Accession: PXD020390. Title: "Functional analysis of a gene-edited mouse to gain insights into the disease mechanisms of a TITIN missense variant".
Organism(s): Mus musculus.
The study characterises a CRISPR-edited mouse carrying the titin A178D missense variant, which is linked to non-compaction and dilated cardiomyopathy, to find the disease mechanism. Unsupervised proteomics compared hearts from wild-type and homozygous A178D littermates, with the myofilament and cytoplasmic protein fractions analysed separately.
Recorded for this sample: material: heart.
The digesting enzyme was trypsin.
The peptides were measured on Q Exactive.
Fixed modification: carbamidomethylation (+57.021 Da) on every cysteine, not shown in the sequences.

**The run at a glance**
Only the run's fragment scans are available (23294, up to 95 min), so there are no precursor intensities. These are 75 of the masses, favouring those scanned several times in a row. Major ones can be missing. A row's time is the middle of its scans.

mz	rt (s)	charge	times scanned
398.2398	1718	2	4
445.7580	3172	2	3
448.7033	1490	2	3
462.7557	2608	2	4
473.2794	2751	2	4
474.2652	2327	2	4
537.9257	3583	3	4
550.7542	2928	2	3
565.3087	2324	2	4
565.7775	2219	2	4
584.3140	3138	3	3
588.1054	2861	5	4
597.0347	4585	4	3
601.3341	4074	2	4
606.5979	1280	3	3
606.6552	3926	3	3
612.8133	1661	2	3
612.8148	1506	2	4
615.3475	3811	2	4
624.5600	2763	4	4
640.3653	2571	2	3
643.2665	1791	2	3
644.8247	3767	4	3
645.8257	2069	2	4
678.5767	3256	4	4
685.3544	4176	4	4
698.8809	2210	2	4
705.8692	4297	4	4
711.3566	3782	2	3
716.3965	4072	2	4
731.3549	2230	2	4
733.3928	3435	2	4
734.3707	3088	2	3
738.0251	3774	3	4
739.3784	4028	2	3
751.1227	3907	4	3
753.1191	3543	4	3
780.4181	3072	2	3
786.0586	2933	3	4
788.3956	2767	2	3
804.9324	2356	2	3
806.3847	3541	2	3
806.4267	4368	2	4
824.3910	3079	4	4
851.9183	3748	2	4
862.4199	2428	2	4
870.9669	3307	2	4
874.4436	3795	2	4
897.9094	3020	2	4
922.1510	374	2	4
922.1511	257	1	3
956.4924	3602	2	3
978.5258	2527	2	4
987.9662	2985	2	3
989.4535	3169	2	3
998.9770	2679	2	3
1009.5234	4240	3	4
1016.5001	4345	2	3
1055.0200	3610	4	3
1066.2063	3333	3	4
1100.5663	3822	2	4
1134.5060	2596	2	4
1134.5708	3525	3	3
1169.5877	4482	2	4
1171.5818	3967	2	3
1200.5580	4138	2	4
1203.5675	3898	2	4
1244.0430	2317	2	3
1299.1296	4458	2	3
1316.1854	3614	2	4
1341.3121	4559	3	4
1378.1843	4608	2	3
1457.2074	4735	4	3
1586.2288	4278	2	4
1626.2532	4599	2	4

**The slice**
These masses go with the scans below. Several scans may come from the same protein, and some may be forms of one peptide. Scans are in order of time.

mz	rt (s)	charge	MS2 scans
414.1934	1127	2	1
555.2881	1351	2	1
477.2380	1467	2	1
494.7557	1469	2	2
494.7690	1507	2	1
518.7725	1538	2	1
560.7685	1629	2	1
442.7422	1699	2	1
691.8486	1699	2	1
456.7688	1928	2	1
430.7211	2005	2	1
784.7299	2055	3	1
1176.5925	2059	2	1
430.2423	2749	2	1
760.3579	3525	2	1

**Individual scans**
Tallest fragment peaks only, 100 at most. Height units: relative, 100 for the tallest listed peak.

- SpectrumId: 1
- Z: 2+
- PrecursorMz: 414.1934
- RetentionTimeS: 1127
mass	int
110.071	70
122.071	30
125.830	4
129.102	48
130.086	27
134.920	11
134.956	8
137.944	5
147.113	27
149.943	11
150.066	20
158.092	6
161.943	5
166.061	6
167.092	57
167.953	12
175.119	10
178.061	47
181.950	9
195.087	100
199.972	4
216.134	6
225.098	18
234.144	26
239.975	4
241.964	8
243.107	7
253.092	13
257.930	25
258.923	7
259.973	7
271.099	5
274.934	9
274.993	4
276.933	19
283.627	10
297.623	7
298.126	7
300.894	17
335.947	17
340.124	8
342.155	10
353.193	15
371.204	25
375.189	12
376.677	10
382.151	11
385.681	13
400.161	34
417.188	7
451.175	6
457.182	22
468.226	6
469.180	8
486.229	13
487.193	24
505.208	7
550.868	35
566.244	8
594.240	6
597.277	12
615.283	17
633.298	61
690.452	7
Best match: GHFDHSK
Confidence: confident, 99%
Protein: Surfeit locus protein 1 (Surf1, P09925)
Fragment ions:
195.087: b2+
110.071: imm. H
633.298: y5+
167.092: a2+
129.102: y1-H2O+
400.161: internal HFD
130.086: y1-NH3+
147.113: y1+
234.144: y2+
371.204: y3+
487.193: internal FDHS
457.182: b4+
225.098: internal HS
615.283: y5-H2O+
353.193: y3-H2O+
385.681: y6++
486.229: y4+
253.092: internal DH
376.677: y6-H2O++
342.155: b3+
566.244: a5+
340.124: internal DHS
297.623: b5++
594.240: b5+
216.134: y2-H2O+

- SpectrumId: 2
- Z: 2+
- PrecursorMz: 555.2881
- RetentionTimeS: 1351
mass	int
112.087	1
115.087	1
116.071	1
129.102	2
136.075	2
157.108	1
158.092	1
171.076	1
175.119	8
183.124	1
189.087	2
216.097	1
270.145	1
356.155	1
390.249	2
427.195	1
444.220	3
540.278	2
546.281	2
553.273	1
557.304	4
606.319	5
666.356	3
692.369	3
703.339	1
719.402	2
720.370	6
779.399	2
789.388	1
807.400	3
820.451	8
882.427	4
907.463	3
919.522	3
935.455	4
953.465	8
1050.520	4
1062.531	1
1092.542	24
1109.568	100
Best match: RASEIYSQR
Confidence: confident, 99%
Protein: Nebulette (Nebl, B7ZCI2)
Fragment ions:
1109.568: precursor+
953.465: y8+
175.119: y1+
720.370: b6+
882.427: y7+
557.304: b5+
935.455: b8+
807.400: b7+
444.220: b4+
907.463: a8+
666.356: y5+
692.369: a6+
136.075: imm. Y
546.281: precursor-H2O++
540.278: b5-NH3+
779.399: a7+
157.108: y1-H2O+
112.087: imm. R-NH3
427.195: b4-NH3+
789.388: b7-H2O+
703.339: b6-NH3+
158.092: y1-NH3+
553.273: y4+

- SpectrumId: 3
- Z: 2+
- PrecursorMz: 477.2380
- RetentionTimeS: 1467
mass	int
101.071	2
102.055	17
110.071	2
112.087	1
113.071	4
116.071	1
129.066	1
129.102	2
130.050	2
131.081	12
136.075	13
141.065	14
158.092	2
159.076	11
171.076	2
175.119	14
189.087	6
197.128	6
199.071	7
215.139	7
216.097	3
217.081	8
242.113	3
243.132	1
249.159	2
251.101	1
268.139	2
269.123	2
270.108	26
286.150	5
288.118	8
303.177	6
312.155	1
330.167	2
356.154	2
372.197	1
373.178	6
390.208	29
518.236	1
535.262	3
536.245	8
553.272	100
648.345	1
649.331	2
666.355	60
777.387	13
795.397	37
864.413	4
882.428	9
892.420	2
Against scan 2, the neutral mass is about 156.10 Da lighter. Recurring here: that scan's y1+, y4+, y5+ and y7+. Moved by the same mass: that scan's b4+ to 288.118 (b3+ here).
Best match: ASEIYSQR
Confidence: confident, 99%
Protein: Nebulette (Nebl, B7ZCI2)
Fragment ions:
553.272: y4+
666.355: y5+
795.397: y6+
390.208: y3+
270.108: b3-H2O+
102.055: imm. E
141.065: b2-H2O+
175.119: y1+
136.075: imm. Y
777.387: y6-H2O+
131.081: a2+
159.076: b2+
882.428: y7+
288.118: b3+
217.081: internal SE
536.245: y4-NH3+
215.139: internal EI-CO
199.071: internal SE-H2O
373.178: y3-NH3+
303.177: y2+
189.087: internal SE-CO
286.150: y2-NH3+
864.413: y7-H2O+
535.262: y4-H2O+
216.097: internal SQ
158.092: y1-NH3+
649.331: y5-NH3+
330.167: internal SEI
101.071: imm. Q
243.132: internal EI
312.155: internal SEI-H2O
648.345: y5-H2O+
251.101: internal YS
112.087: imm. R-NH3
372.197: y3-H2O+

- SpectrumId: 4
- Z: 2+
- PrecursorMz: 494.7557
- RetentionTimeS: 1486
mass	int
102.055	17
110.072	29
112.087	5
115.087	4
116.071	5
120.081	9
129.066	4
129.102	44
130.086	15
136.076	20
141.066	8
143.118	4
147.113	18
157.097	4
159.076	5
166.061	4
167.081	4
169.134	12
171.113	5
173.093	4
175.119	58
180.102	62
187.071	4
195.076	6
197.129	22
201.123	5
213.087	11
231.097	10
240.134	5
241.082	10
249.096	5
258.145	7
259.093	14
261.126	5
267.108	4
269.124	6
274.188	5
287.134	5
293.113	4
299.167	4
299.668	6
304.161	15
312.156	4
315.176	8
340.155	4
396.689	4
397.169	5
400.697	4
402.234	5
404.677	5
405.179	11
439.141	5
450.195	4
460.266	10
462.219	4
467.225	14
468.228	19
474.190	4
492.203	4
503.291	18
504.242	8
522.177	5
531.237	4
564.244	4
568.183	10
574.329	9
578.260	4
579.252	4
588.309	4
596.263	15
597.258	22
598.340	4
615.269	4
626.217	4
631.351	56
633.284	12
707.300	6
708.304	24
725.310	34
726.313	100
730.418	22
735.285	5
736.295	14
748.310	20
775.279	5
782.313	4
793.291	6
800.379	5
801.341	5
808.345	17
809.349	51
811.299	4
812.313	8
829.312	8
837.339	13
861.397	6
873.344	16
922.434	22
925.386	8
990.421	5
Best match: EEVGAGTAVR
Confidence: confident, 99%
Protein: Nebulette (Nebl, B7ZCI2)
Fragment ions:
175.119: y1+
631.351: y7+
730.418: y8+
503.291: y5+
102.055: a1+
259.093: b2+
231.097: a2+
241.082: b2-H2O+
574.329: y6+
112.087: imm. R-NH3
397.169: b4-H2O+
274.188: y2+

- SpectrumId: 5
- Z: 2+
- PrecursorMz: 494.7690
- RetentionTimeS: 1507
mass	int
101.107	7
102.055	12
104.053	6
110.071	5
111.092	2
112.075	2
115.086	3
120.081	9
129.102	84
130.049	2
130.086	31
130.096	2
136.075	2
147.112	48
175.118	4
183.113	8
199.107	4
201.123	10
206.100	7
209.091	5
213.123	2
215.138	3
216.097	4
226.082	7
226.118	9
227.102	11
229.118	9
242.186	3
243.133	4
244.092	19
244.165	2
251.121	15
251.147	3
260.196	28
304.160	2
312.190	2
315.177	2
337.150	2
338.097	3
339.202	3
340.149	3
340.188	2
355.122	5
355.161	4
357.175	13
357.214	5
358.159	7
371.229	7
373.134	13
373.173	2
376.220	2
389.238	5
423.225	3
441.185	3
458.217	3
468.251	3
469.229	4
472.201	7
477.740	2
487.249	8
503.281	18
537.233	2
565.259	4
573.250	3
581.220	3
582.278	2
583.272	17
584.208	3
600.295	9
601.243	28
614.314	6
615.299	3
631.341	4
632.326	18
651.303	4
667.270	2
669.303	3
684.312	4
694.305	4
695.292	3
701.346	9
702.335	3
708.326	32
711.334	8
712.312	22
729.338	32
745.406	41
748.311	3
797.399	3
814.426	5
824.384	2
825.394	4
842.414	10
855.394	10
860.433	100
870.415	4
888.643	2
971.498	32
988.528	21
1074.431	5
Best match: KDLENEIK
Confidence: confident, 99%
Protein: Nebulette (Nebl, B7ZCI2)
Fragment ions:
860.433: y7+
129.102: y1-H2O+
147.112: y1+
745.406: y6+
729.338: b6+
130.086: y1-NH3+
260.196: y2+
712.312: b6-NH3+
988.528: precursor+
244.092: internal EN
632.326: y5+
503.281: y4+
583.272: b5-NH3+
373.134: internal ENE
357.175: internal LEN
102.055: imm. E
227.102: b2-NH3+
201.123: internal DL-CO
600.295: b5+
229.118: internal DL
701.346: a6+
226.118: b2-H2O+
711.334: b6-H2O+
472.201: internal DLEN
358.159: internal DLE
226.082: internal EN-H2O
371.229: y3-H2O+
101.107: a1+
614.314: y5-H2O+
355.122: internal ENE-H2O
389.238: y3+
357.214: b3+
469.229: b4-NH3+
825.394: b7-NH3+
243.133: internal LE
216.097: internal EN-CO
339.202: b3-H2O+
242.186: y2-H2O+
215.138: internal LE-CO
615.299: y5-NH3+
340.149: internal DLE-H2O
340.188: b3-NH3+

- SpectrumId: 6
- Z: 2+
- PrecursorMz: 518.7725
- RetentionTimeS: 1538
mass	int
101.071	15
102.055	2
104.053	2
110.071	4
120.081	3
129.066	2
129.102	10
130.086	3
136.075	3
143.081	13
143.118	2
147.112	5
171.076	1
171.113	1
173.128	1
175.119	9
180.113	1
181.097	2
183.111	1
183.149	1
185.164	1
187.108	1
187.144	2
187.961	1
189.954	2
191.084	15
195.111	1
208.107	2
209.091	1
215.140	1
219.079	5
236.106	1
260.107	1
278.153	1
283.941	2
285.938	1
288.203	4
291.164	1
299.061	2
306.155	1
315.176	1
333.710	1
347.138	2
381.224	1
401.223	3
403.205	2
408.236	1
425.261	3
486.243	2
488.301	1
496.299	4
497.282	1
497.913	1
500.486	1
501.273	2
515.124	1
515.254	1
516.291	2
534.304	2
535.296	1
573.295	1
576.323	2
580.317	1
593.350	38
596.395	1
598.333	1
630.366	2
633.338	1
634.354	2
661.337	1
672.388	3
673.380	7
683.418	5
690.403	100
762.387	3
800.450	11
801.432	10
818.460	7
Best match: SMQPPAHLR
Confidence: confident, 99%
Protein: Nebulette (Nebl, B7ZCI2)
Fragment ions:
690.403: y6+
593.350: y5+
101.071: imm. Q
191.084: a2+
801.432: y7-NH3+
175.119: y1+
673.380: y6-NH3+
818.460: y7+
219.079: b2+
110.071: imm. H
288.203: y2+
496.299: y4+
425.261: y3+
401.223: y7-NH3++
516.291: internal PPAHL
347.138: b3+
403.205: internal PPAH
104.053: imm. M
576.323: y5-NH3+
306.155: internal PAH
260.107: internal MQ
408.236: y3-NH3+
195.111: internal PP

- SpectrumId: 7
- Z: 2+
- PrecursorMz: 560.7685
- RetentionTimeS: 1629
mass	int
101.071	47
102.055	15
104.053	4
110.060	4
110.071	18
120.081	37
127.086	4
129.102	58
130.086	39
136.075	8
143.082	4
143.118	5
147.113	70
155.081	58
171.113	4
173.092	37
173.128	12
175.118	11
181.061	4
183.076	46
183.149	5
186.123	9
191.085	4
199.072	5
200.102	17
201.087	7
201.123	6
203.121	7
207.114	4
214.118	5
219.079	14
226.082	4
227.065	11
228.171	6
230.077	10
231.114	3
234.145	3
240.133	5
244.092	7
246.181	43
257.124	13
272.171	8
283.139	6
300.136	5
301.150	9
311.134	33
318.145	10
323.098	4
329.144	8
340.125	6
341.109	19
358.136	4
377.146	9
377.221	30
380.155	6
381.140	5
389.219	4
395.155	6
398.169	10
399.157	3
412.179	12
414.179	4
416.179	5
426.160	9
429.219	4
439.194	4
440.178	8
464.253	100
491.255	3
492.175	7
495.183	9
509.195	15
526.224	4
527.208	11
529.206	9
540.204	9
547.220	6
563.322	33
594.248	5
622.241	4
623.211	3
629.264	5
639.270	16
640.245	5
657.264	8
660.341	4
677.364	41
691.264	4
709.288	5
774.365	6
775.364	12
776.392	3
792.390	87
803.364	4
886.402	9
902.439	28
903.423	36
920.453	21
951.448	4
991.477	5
Best match: EAQN(deam)NVSMVK
Confidence: confident, 99%
Protein: Nebulette (Nebl, B7ZCI2)
Fragment ions:
464.253: y4+
792.390: y7+
147.113: y1+
129.102: y1-H2O+
101.071: imm. Q
183.076: b2-H2O+
246.181: y2+
677.364: y6+
130.086: y1-NH3+
173.092: a2+
903.423: y8-NH3+
311.134: b3-H2O+
563.322: y5+
377.221: y3+
902.439: y8-H2O+
920.453: y8+
200.102: internal AQ
639.270: b6-H2O+
102.055: a1+
219.079: internal SM
775.364: y7-NH3+
230.077: internal N(deam)N
318.145: internal VSM
186.123: internal NV-CO
301.150: a3+
540.204: b5-H2O+
426.160: b4-H2O+
329.144: b3+
203.121: internal MV-CO
244.092: internal QN(deam)
201.087: b2+
228.171: y2-H2O+
300.136: internal VSM-H2O
214.118: internal NV
416.179: internal N(deam)NVS
991.477: y9+
191.085: internal SM-CO
104.053: imm. M
660.341: y6-NH3+
358.136: internal QN(deam)N
231.114: internal MV

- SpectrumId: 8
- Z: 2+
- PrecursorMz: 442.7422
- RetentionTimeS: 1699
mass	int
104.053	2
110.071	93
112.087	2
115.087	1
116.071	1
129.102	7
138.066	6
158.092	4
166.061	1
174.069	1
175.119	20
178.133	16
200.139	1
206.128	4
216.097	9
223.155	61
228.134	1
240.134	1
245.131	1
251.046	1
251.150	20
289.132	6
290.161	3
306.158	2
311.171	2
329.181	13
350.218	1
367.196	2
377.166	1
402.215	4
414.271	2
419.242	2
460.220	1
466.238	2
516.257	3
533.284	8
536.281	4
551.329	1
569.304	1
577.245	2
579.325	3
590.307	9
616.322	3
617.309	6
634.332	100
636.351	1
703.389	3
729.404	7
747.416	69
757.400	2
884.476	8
Best match: HITNLMR
Confidence: confident, 99%
Protein: Nebulette (Nebl, B7ZCI2)
Fragment ions:
634.332: y5+
110.071: imm. H
747.416: y6+
223.155: a2+
251.150: b2+
175.119: y1+
329.181: internal ITN
216.097: internal TN
884.476: precursor+
533.284: y4+
729.404: y6-H2O+
289.132: y2-NH3+
617.309: y5-NH3+
402.215: y3-NH3+
158.092: y1-NH3+
616.322: y5-H2O+
579.325: b5+
516.257: y4-NH3+
466.238: b4+
306.158: y2+
311.171: internal ITN-H2O
112.087: imm. R-NH3
104.053: imm. M
419.242: y3+
245.131: internal LM
460.220: internal TNLM
200.139: internal NL-CO
551.329: a5+
228.134: internal NL

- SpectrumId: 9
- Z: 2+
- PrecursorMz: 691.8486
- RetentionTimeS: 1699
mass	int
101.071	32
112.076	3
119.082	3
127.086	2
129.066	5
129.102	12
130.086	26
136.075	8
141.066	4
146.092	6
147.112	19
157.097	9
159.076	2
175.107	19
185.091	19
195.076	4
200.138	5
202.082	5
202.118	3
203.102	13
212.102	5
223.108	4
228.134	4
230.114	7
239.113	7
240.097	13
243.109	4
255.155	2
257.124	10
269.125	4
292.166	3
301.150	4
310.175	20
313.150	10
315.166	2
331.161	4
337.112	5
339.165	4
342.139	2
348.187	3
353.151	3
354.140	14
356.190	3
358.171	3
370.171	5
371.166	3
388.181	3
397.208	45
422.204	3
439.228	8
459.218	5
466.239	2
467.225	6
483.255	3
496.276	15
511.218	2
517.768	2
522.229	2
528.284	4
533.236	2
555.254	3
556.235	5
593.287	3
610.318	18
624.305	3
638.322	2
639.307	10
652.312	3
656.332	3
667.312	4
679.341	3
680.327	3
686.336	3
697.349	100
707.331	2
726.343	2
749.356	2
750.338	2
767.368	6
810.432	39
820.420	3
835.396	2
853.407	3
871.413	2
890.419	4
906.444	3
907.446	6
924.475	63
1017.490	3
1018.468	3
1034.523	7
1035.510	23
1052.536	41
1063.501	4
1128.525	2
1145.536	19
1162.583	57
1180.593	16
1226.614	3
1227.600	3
Best match: TTQQNISNVSYK
Confidence: confident, 99%
Protein: Nebulette (Nebl, B7ZCI2)
Fragment ions:
697.349: y6+
924.475: y8+
1162.583: y10-H2O+
397.208: y3+
1052.536: y9+
810.432: y7+
101.071: imm. Q
130.086: y1-NH3+
1035.510: y9-NH3+
310.175: y2+
175.107: a2+
185.091: b2-H2O+
147.112: y1+
610.318: y5+
1180.593: y10+
496.276: y4+
203.102: b2+
129.102: y1-H2O+
313.150: b3-H2O+
257.124: internal QQ
136.075: imm. Y
1034.523: y9-H2O+
230.114: internal TQ
907.446: y8-NH3+
212.102: internal TQ-H2O
200.138: internal NI-CO
459.218: b4+
202.082: internal SN
556.235: b5-NH3+
301.150: internal SNV
331.161: b3+
243.109: internal QN
228.134: internal NI
593.287: y5-NH3+
388.181: internal SNVS
202.118: internal TQ-CO
292.166: y2-H2O+
680.327: y6-NH3+
555.254: b5-H2O+
679.341: y6-H2O+
371.166: internal QQN
356.190: internal QNI
358.171: internal TQQ
517.768: y9-H2O++
315.166: internal NIS

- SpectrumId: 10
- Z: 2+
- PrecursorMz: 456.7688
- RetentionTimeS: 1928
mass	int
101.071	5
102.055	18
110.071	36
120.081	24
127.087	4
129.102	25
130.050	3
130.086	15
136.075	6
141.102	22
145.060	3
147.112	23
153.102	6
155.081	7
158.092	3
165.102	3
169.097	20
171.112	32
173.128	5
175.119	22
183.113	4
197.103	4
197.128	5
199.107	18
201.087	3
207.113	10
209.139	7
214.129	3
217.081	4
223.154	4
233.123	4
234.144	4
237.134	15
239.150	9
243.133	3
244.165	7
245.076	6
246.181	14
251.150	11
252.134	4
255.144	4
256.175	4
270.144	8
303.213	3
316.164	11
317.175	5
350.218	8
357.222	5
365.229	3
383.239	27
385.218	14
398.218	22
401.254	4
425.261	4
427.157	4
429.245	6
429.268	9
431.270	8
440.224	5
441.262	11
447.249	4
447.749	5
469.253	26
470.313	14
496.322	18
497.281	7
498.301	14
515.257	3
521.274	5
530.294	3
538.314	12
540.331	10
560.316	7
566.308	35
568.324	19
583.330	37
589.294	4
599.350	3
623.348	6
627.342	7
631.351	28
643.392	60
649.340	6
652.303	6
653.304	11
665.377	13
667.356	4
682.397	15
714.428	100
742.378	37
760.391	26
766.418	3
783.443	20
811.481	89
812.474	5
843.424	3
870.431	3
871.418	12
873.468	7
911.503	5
Best match: TPAFLHVK
Confidence: confident, 99%
Protein: Nebulette (Nebl, B7ZCI2)
Fragment ions:
714.428: y6+
811.481: y7+
643.392: y5+
110.071: imm. H
566.308: internal PAFLH
171.112: a2+
383.239: y3+
469.253: internal AFLH
129.102: y1-H2O+
120.081: imm. F
147.112: y1+
398.218: internal FLH
496.322: y4+
199.107: b2+
130.086: y1-NH3+
246.181: y2+
665.377: internal PAFLHV
316.164: internal PAF
270.144: b3+
350.218: internal LHV
649.340: b6-H2O+
667.356: b6+
252.134: b3-H2O+
365.229: y3-H2O+
530.294: b5+
766.418: b7+

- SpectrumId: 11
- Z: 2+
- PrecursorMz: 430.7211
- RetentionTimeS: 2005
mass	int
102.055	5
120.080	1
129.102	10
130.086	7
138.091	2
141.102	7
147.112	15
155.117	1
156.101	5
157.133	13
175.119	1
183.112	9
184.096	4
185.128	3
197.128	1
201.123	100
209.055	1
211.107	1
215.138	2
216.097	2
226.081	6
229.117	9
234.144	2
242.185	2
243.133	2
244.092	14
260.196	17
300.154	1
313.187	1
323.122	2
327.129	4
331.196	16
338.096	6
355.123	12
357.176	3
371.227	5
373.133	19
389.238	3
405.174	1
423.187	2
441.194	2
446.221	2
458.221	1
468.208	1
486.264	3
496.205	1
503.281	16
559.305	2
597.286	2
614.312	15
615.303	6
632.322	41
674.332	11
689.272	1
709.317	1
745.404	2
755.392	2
Against scan 5, the neutral mass is about 128.10 Da lighter. Recurring here: scan 5's y1+, y2+, y3+, y4+, y5+ and y6+. Shifted by that mass: that scan's b3+ to 229.117 (b2+ here).
Best match: DLENEIK
Confidence: confident, 99%
Protein: Nebulette (Nebl, B7ZCI2)
Fragment ions:
201.123: a2+
632.322: y5+
373.133: internal ENE
260.196: y2+
503.281: y4+
147.112: y1+
614.312: y5-H2O+
244.092: internal EN
355.123: internal ENE-H2O
129.102: y1-H2O+
229.117: b2+
130.086: y1-NH3+
226.081: internal EN-H2O
371.227: y3-H2O+
102.055: imm. E
357.176: internal LEN
389.238: y3+
215.138: internal LE-CO
216.097: internal EN-CO
242.185: y2-H2O+
243.133: internal LE
745.404: y6+
211.107: b2-H2O+

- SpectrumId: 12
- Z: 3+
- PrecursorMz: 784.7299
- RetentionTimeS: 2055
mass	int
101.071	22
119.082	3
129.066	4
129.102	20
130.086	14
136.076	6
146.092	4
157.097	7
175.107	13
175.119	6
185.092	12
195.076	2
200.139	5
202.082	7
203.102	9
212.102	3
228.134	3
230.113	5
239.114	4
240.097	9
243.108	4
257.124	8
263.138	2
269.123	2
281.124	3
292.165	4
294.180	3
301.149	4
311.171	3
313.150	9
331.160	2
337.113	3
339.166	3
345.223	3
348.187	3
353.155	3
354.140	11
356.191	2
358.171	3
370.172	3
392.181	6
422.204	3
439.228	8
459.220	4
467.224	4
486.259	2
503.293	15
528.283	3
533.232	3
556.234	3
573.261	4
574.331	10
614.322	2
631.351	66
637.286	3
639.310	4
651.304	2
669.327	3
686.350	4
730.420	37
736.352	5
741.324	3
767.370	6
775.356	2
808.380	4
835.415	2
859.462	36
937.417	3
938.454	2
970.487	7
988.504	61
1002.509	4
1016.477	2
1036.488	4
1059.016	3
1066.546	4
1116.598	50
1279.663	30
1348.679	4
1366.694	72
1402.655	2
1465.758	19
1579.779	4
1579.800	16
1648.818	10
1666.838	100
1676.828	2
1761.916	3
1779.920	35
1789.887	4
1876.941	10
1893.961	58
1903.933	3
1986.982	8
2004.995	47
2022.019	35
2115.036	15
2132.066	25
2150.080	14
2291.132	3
Relative to scan 9, the neutral mass is about 969.49 Da heavier. The peaks in common include that scan's b2+, b3+ and b4+. Shifted by that mass: that scan's y1+ to 1116.598 (y11+ here), y2+ to 1279.663 (y12+ here), y3+ to 1366.694 (y13+ here), y4+ to 1465.758 (y14+ here), y5+ to 1579.800 (y15+ here).
Best match: TTQQNISNVSYKEEVGAGTAVR
Confidence: confident, 99%
Protein: Nebulette (Nebl, B7ZCI2)
Fragment ions:
1666.838: y16+
1366.694: y13+
631.351: y7+
988.504: y10+
1893.961: y18+
1116.598: y11+
2004.995: y19-NH3+
730.420: y8+
859.462: y9+
2022.019: y19+
1779.920: y17+
1279.663: y12+
2132.066: y20-H2O+
101.071: imm. Q
129.102: internal VG-CO
1465.758: y14+
1579.800: y15+
503.293: y5+
2150.080: y20+
175.107: a2+
185.092: b2-H2O+
1876.941: y18-NH3+
574.331: y6+
1648.818: y16-H2O+
313.150: b3-H2O+
203.102: b2+
257.124: internal QQ
970.487: y10-H2O+
157.097: internal VG
202.082: internal SN
175.119: y1+
136.076: imm. Y
200.139: internal NI-CO
230.113: internal TQ
1002.509: y19-H2O++
292.165: internal YK
1066.546: y20-H2O++
1348.679: y13-H2O+
301.149: internal SNV
129.066: internal GA
243.108: internal QN
686.350: b6+
459.220: b4+
573.261: b5+
228.134: internal NI
212.102: internal TQ-H2O
556.234: b5-NH3+
345.223: y3+
358.171: internal TQQ
1761.916: y17-H2O+
356.191: internal QNI
331.160: b3+
614.322: y7-NH3+
486.259: internal KEEV

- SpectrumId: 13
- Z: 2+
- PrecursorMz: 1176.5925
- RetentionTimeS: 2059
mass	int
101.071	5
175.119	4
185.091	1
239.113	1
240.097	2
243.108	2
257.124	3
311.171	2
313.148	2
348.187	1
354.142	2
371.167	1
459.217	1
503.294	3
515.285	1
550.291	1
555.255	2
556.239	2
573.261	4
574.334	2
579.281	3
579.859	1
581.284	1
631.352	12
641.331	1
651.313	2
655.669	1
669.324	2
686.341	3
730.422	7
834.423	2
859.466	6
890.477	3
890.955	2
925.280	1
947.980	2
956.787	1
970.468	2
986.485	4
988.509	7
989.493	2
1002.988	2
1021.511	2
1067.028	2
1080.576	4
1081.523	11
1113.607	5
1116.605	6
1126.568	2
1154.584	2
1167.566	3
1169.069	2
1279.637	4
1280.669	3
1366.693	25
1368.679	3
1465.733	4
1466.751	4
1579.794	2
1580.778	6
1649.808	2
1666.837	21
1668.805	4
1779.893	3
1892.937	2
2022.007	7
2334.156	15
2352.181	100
Same neutral mass as scan 12, in a different charge state and at about the same time. The peaks in common include that scan's y9+, y10+, y11+, y13+, y15+, y16+, y17+ and y19+.
Best match: TTQQNISNVSYKEEVGAGTAVR
Confidence: confident, 99%
Protein: Nebulette (Nebl, B7ZCI2)
Fragment ions:
2352.181: precursor+
1366.693: y13+
1666.837: y16+
631.352: y7+
730.422: y8+
988.509: y10+
2022.007: y19+
1116.605: y11+
859.466: y9+
101.071: imm. Q
573.261: b5+
986.485: b9+
175.119: y1+
686.341: b6+
503.294: y5+
1779.893: y17+
890.477: y17++
1167.566: precursor-H2O++
1579.794: y15+
1649.808: y16-NH3+
669.324: b6-NH3+
574.334: y6+
1002.988: y19-NH3++
556.239: b5-NH3+
1067.028: y20-NH3++
555.255: b5-H2O+
313.148: b3-H2O+
459.217: b4+
371.167: internal QQN
185.091: b2-H2O+
550.291: y11-NH3++

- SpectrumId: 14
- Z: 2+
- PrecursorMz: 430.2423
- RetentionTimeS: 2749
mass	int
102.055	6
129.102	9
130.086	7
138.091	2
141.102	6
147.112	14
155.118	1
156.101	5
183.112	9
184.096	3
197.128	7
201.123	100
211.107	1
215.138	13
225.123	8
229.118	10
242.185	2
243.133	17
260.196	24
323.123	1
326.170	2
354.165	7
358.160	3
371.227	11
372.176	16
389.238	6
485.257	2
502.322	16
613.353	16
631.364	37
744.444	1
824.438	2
Best match: DLELEIK
Confidence: confident, 99%
Protein: Nebulette (Nebl, B7ZCI2)
Fragment ions:
201.123: a2+
631.364: y5+
260.196: y2+
243.133: internal LE
502.322: y4+
613.353: y5-H2O+
372.176: internal ELE
147.112: y1+
215.138: internal LE-CO
371.227: y3-H2O+
229.118: b2+
129.102: y1-H2O+
225.123: internal LE-H2O
354.165: internal ELE-H2O
130.086: y1-NH3+
389.238: y3+
102.055: imm. E
358.160: b3+
242.185: y2-H2O+
485.257: internal LELE
211.107: b2-H2O+
744.444: y6+

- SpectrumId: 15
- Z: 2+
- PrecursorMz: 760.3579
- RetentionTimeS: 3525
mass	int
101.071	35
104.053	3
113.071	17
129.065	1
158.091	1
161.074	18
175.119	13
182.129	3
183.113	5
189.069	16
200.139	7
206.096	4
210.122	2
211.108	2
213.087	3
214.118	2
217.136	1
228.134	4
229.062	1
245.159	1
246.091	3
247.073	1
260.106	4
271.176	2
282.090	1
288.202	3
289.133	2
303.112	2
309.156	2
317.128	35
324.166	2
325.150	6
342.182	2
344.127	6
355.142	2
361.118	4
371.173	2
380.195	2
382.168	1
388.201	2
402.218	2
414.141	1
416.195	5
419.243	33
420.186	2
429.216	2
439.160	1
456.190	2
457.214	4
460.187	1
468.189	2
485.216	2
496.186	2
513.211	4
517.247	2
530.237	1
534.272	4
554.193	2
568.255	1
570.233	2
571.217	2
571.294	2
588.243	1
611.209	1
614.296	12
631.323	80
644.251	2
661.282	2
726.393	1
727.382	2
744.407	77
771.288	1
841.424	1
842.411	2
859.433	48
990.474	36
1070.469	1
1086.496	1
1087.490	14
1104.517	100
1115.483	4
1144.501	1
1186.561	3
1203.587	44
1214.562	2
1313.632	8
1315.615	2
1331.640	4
Best match: GMQVNMDIPDMLR
Confidence: confident, 99%
Protein: Nebulette (Nebl, B7ZCI2)
Fragment ions:
1104.517: y9+
631.323: y5+
744.407: y6+
859.433: y7+
1203.587: y10+
990.474: y8+
101.071: imm. Q
317.128: b3+
419.243: y3+
161.074: a2+
189.069: b2+
1087.490: y9-NH3+
175.119: y1+
614.296: y5-NH3+
1313.632: y11-H2O+
200.139: internal QV-CO
344.127: internal PDM
416.195: b4+
534.272: y4+
457.214: internal MDIP
228.134: internal QV
513.211: b5-NH3+
1331.640: y11+
361.118: internal NMD
260.106: internal MQ
213.087: internal PD
104.053: imm. M
1186.561: y10-NH3+
246.091: internal NM
288.202: y2+
517.247: y4-NH3+
289.133: a3+
388.201: a4+
214.118: internal VN
727.382: y6-NH3+
842.411: y7-NH3+
644.251: b6-NH3+
402.218: y3-NH3+
271.176: y2-NH3+
661.282: b6+
158.091: y1-NH3+
460.187: internal VNMD
530.237: b5+
247.073: internal MD
841.424: y7-H2O+
726.393: y6-H2O+

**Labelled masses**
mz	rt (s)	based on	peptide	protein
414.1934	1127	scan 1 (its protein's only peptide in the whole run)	GHFDHSK	Surf1 (rests on one peptide)
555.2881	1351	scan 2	RASEIYSQR	Nebl
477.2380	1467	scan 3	ASEIYSQR	Nebl
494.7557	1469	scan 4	EEVGAGTAVR	Nebl
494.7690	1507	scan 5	KDLENEIK	Nebl
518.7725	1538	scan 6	SMQPPAHLR	Nebl
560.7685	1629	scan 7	EAQN(deam)NVSMVK	Nebl
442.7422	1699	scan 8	HITNLMR	Nebl
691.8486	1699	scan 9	TTQQNISNVSYK	Nebl
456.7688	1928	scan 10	TPAFLHVK	Nebl
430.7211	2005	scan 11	DLENEIK	Nebl
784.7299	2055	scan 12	TTQQNISNVSYKEEVGAGTAVR	Nebl
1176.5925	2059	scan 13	TTQQNISNVSYKEEVGAGTAVR	Nebl
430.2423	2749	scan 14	DLELEIK	Nebl
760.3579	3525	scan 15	GMQVNMDIPDMLR	Nebl

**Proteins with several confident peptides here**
- Scans 2, 3, 4, 5, 6, 7, 8, 9, 10, 11, 12, 13, 14 and 15: 13 peptides of Nebulette (Nebl, B7ZCI2). These scans cover residues 394-408, 414-421, 452-458, 535-547, 550-558, 585-606, 775-784 and 949-957 of its 1014 residues.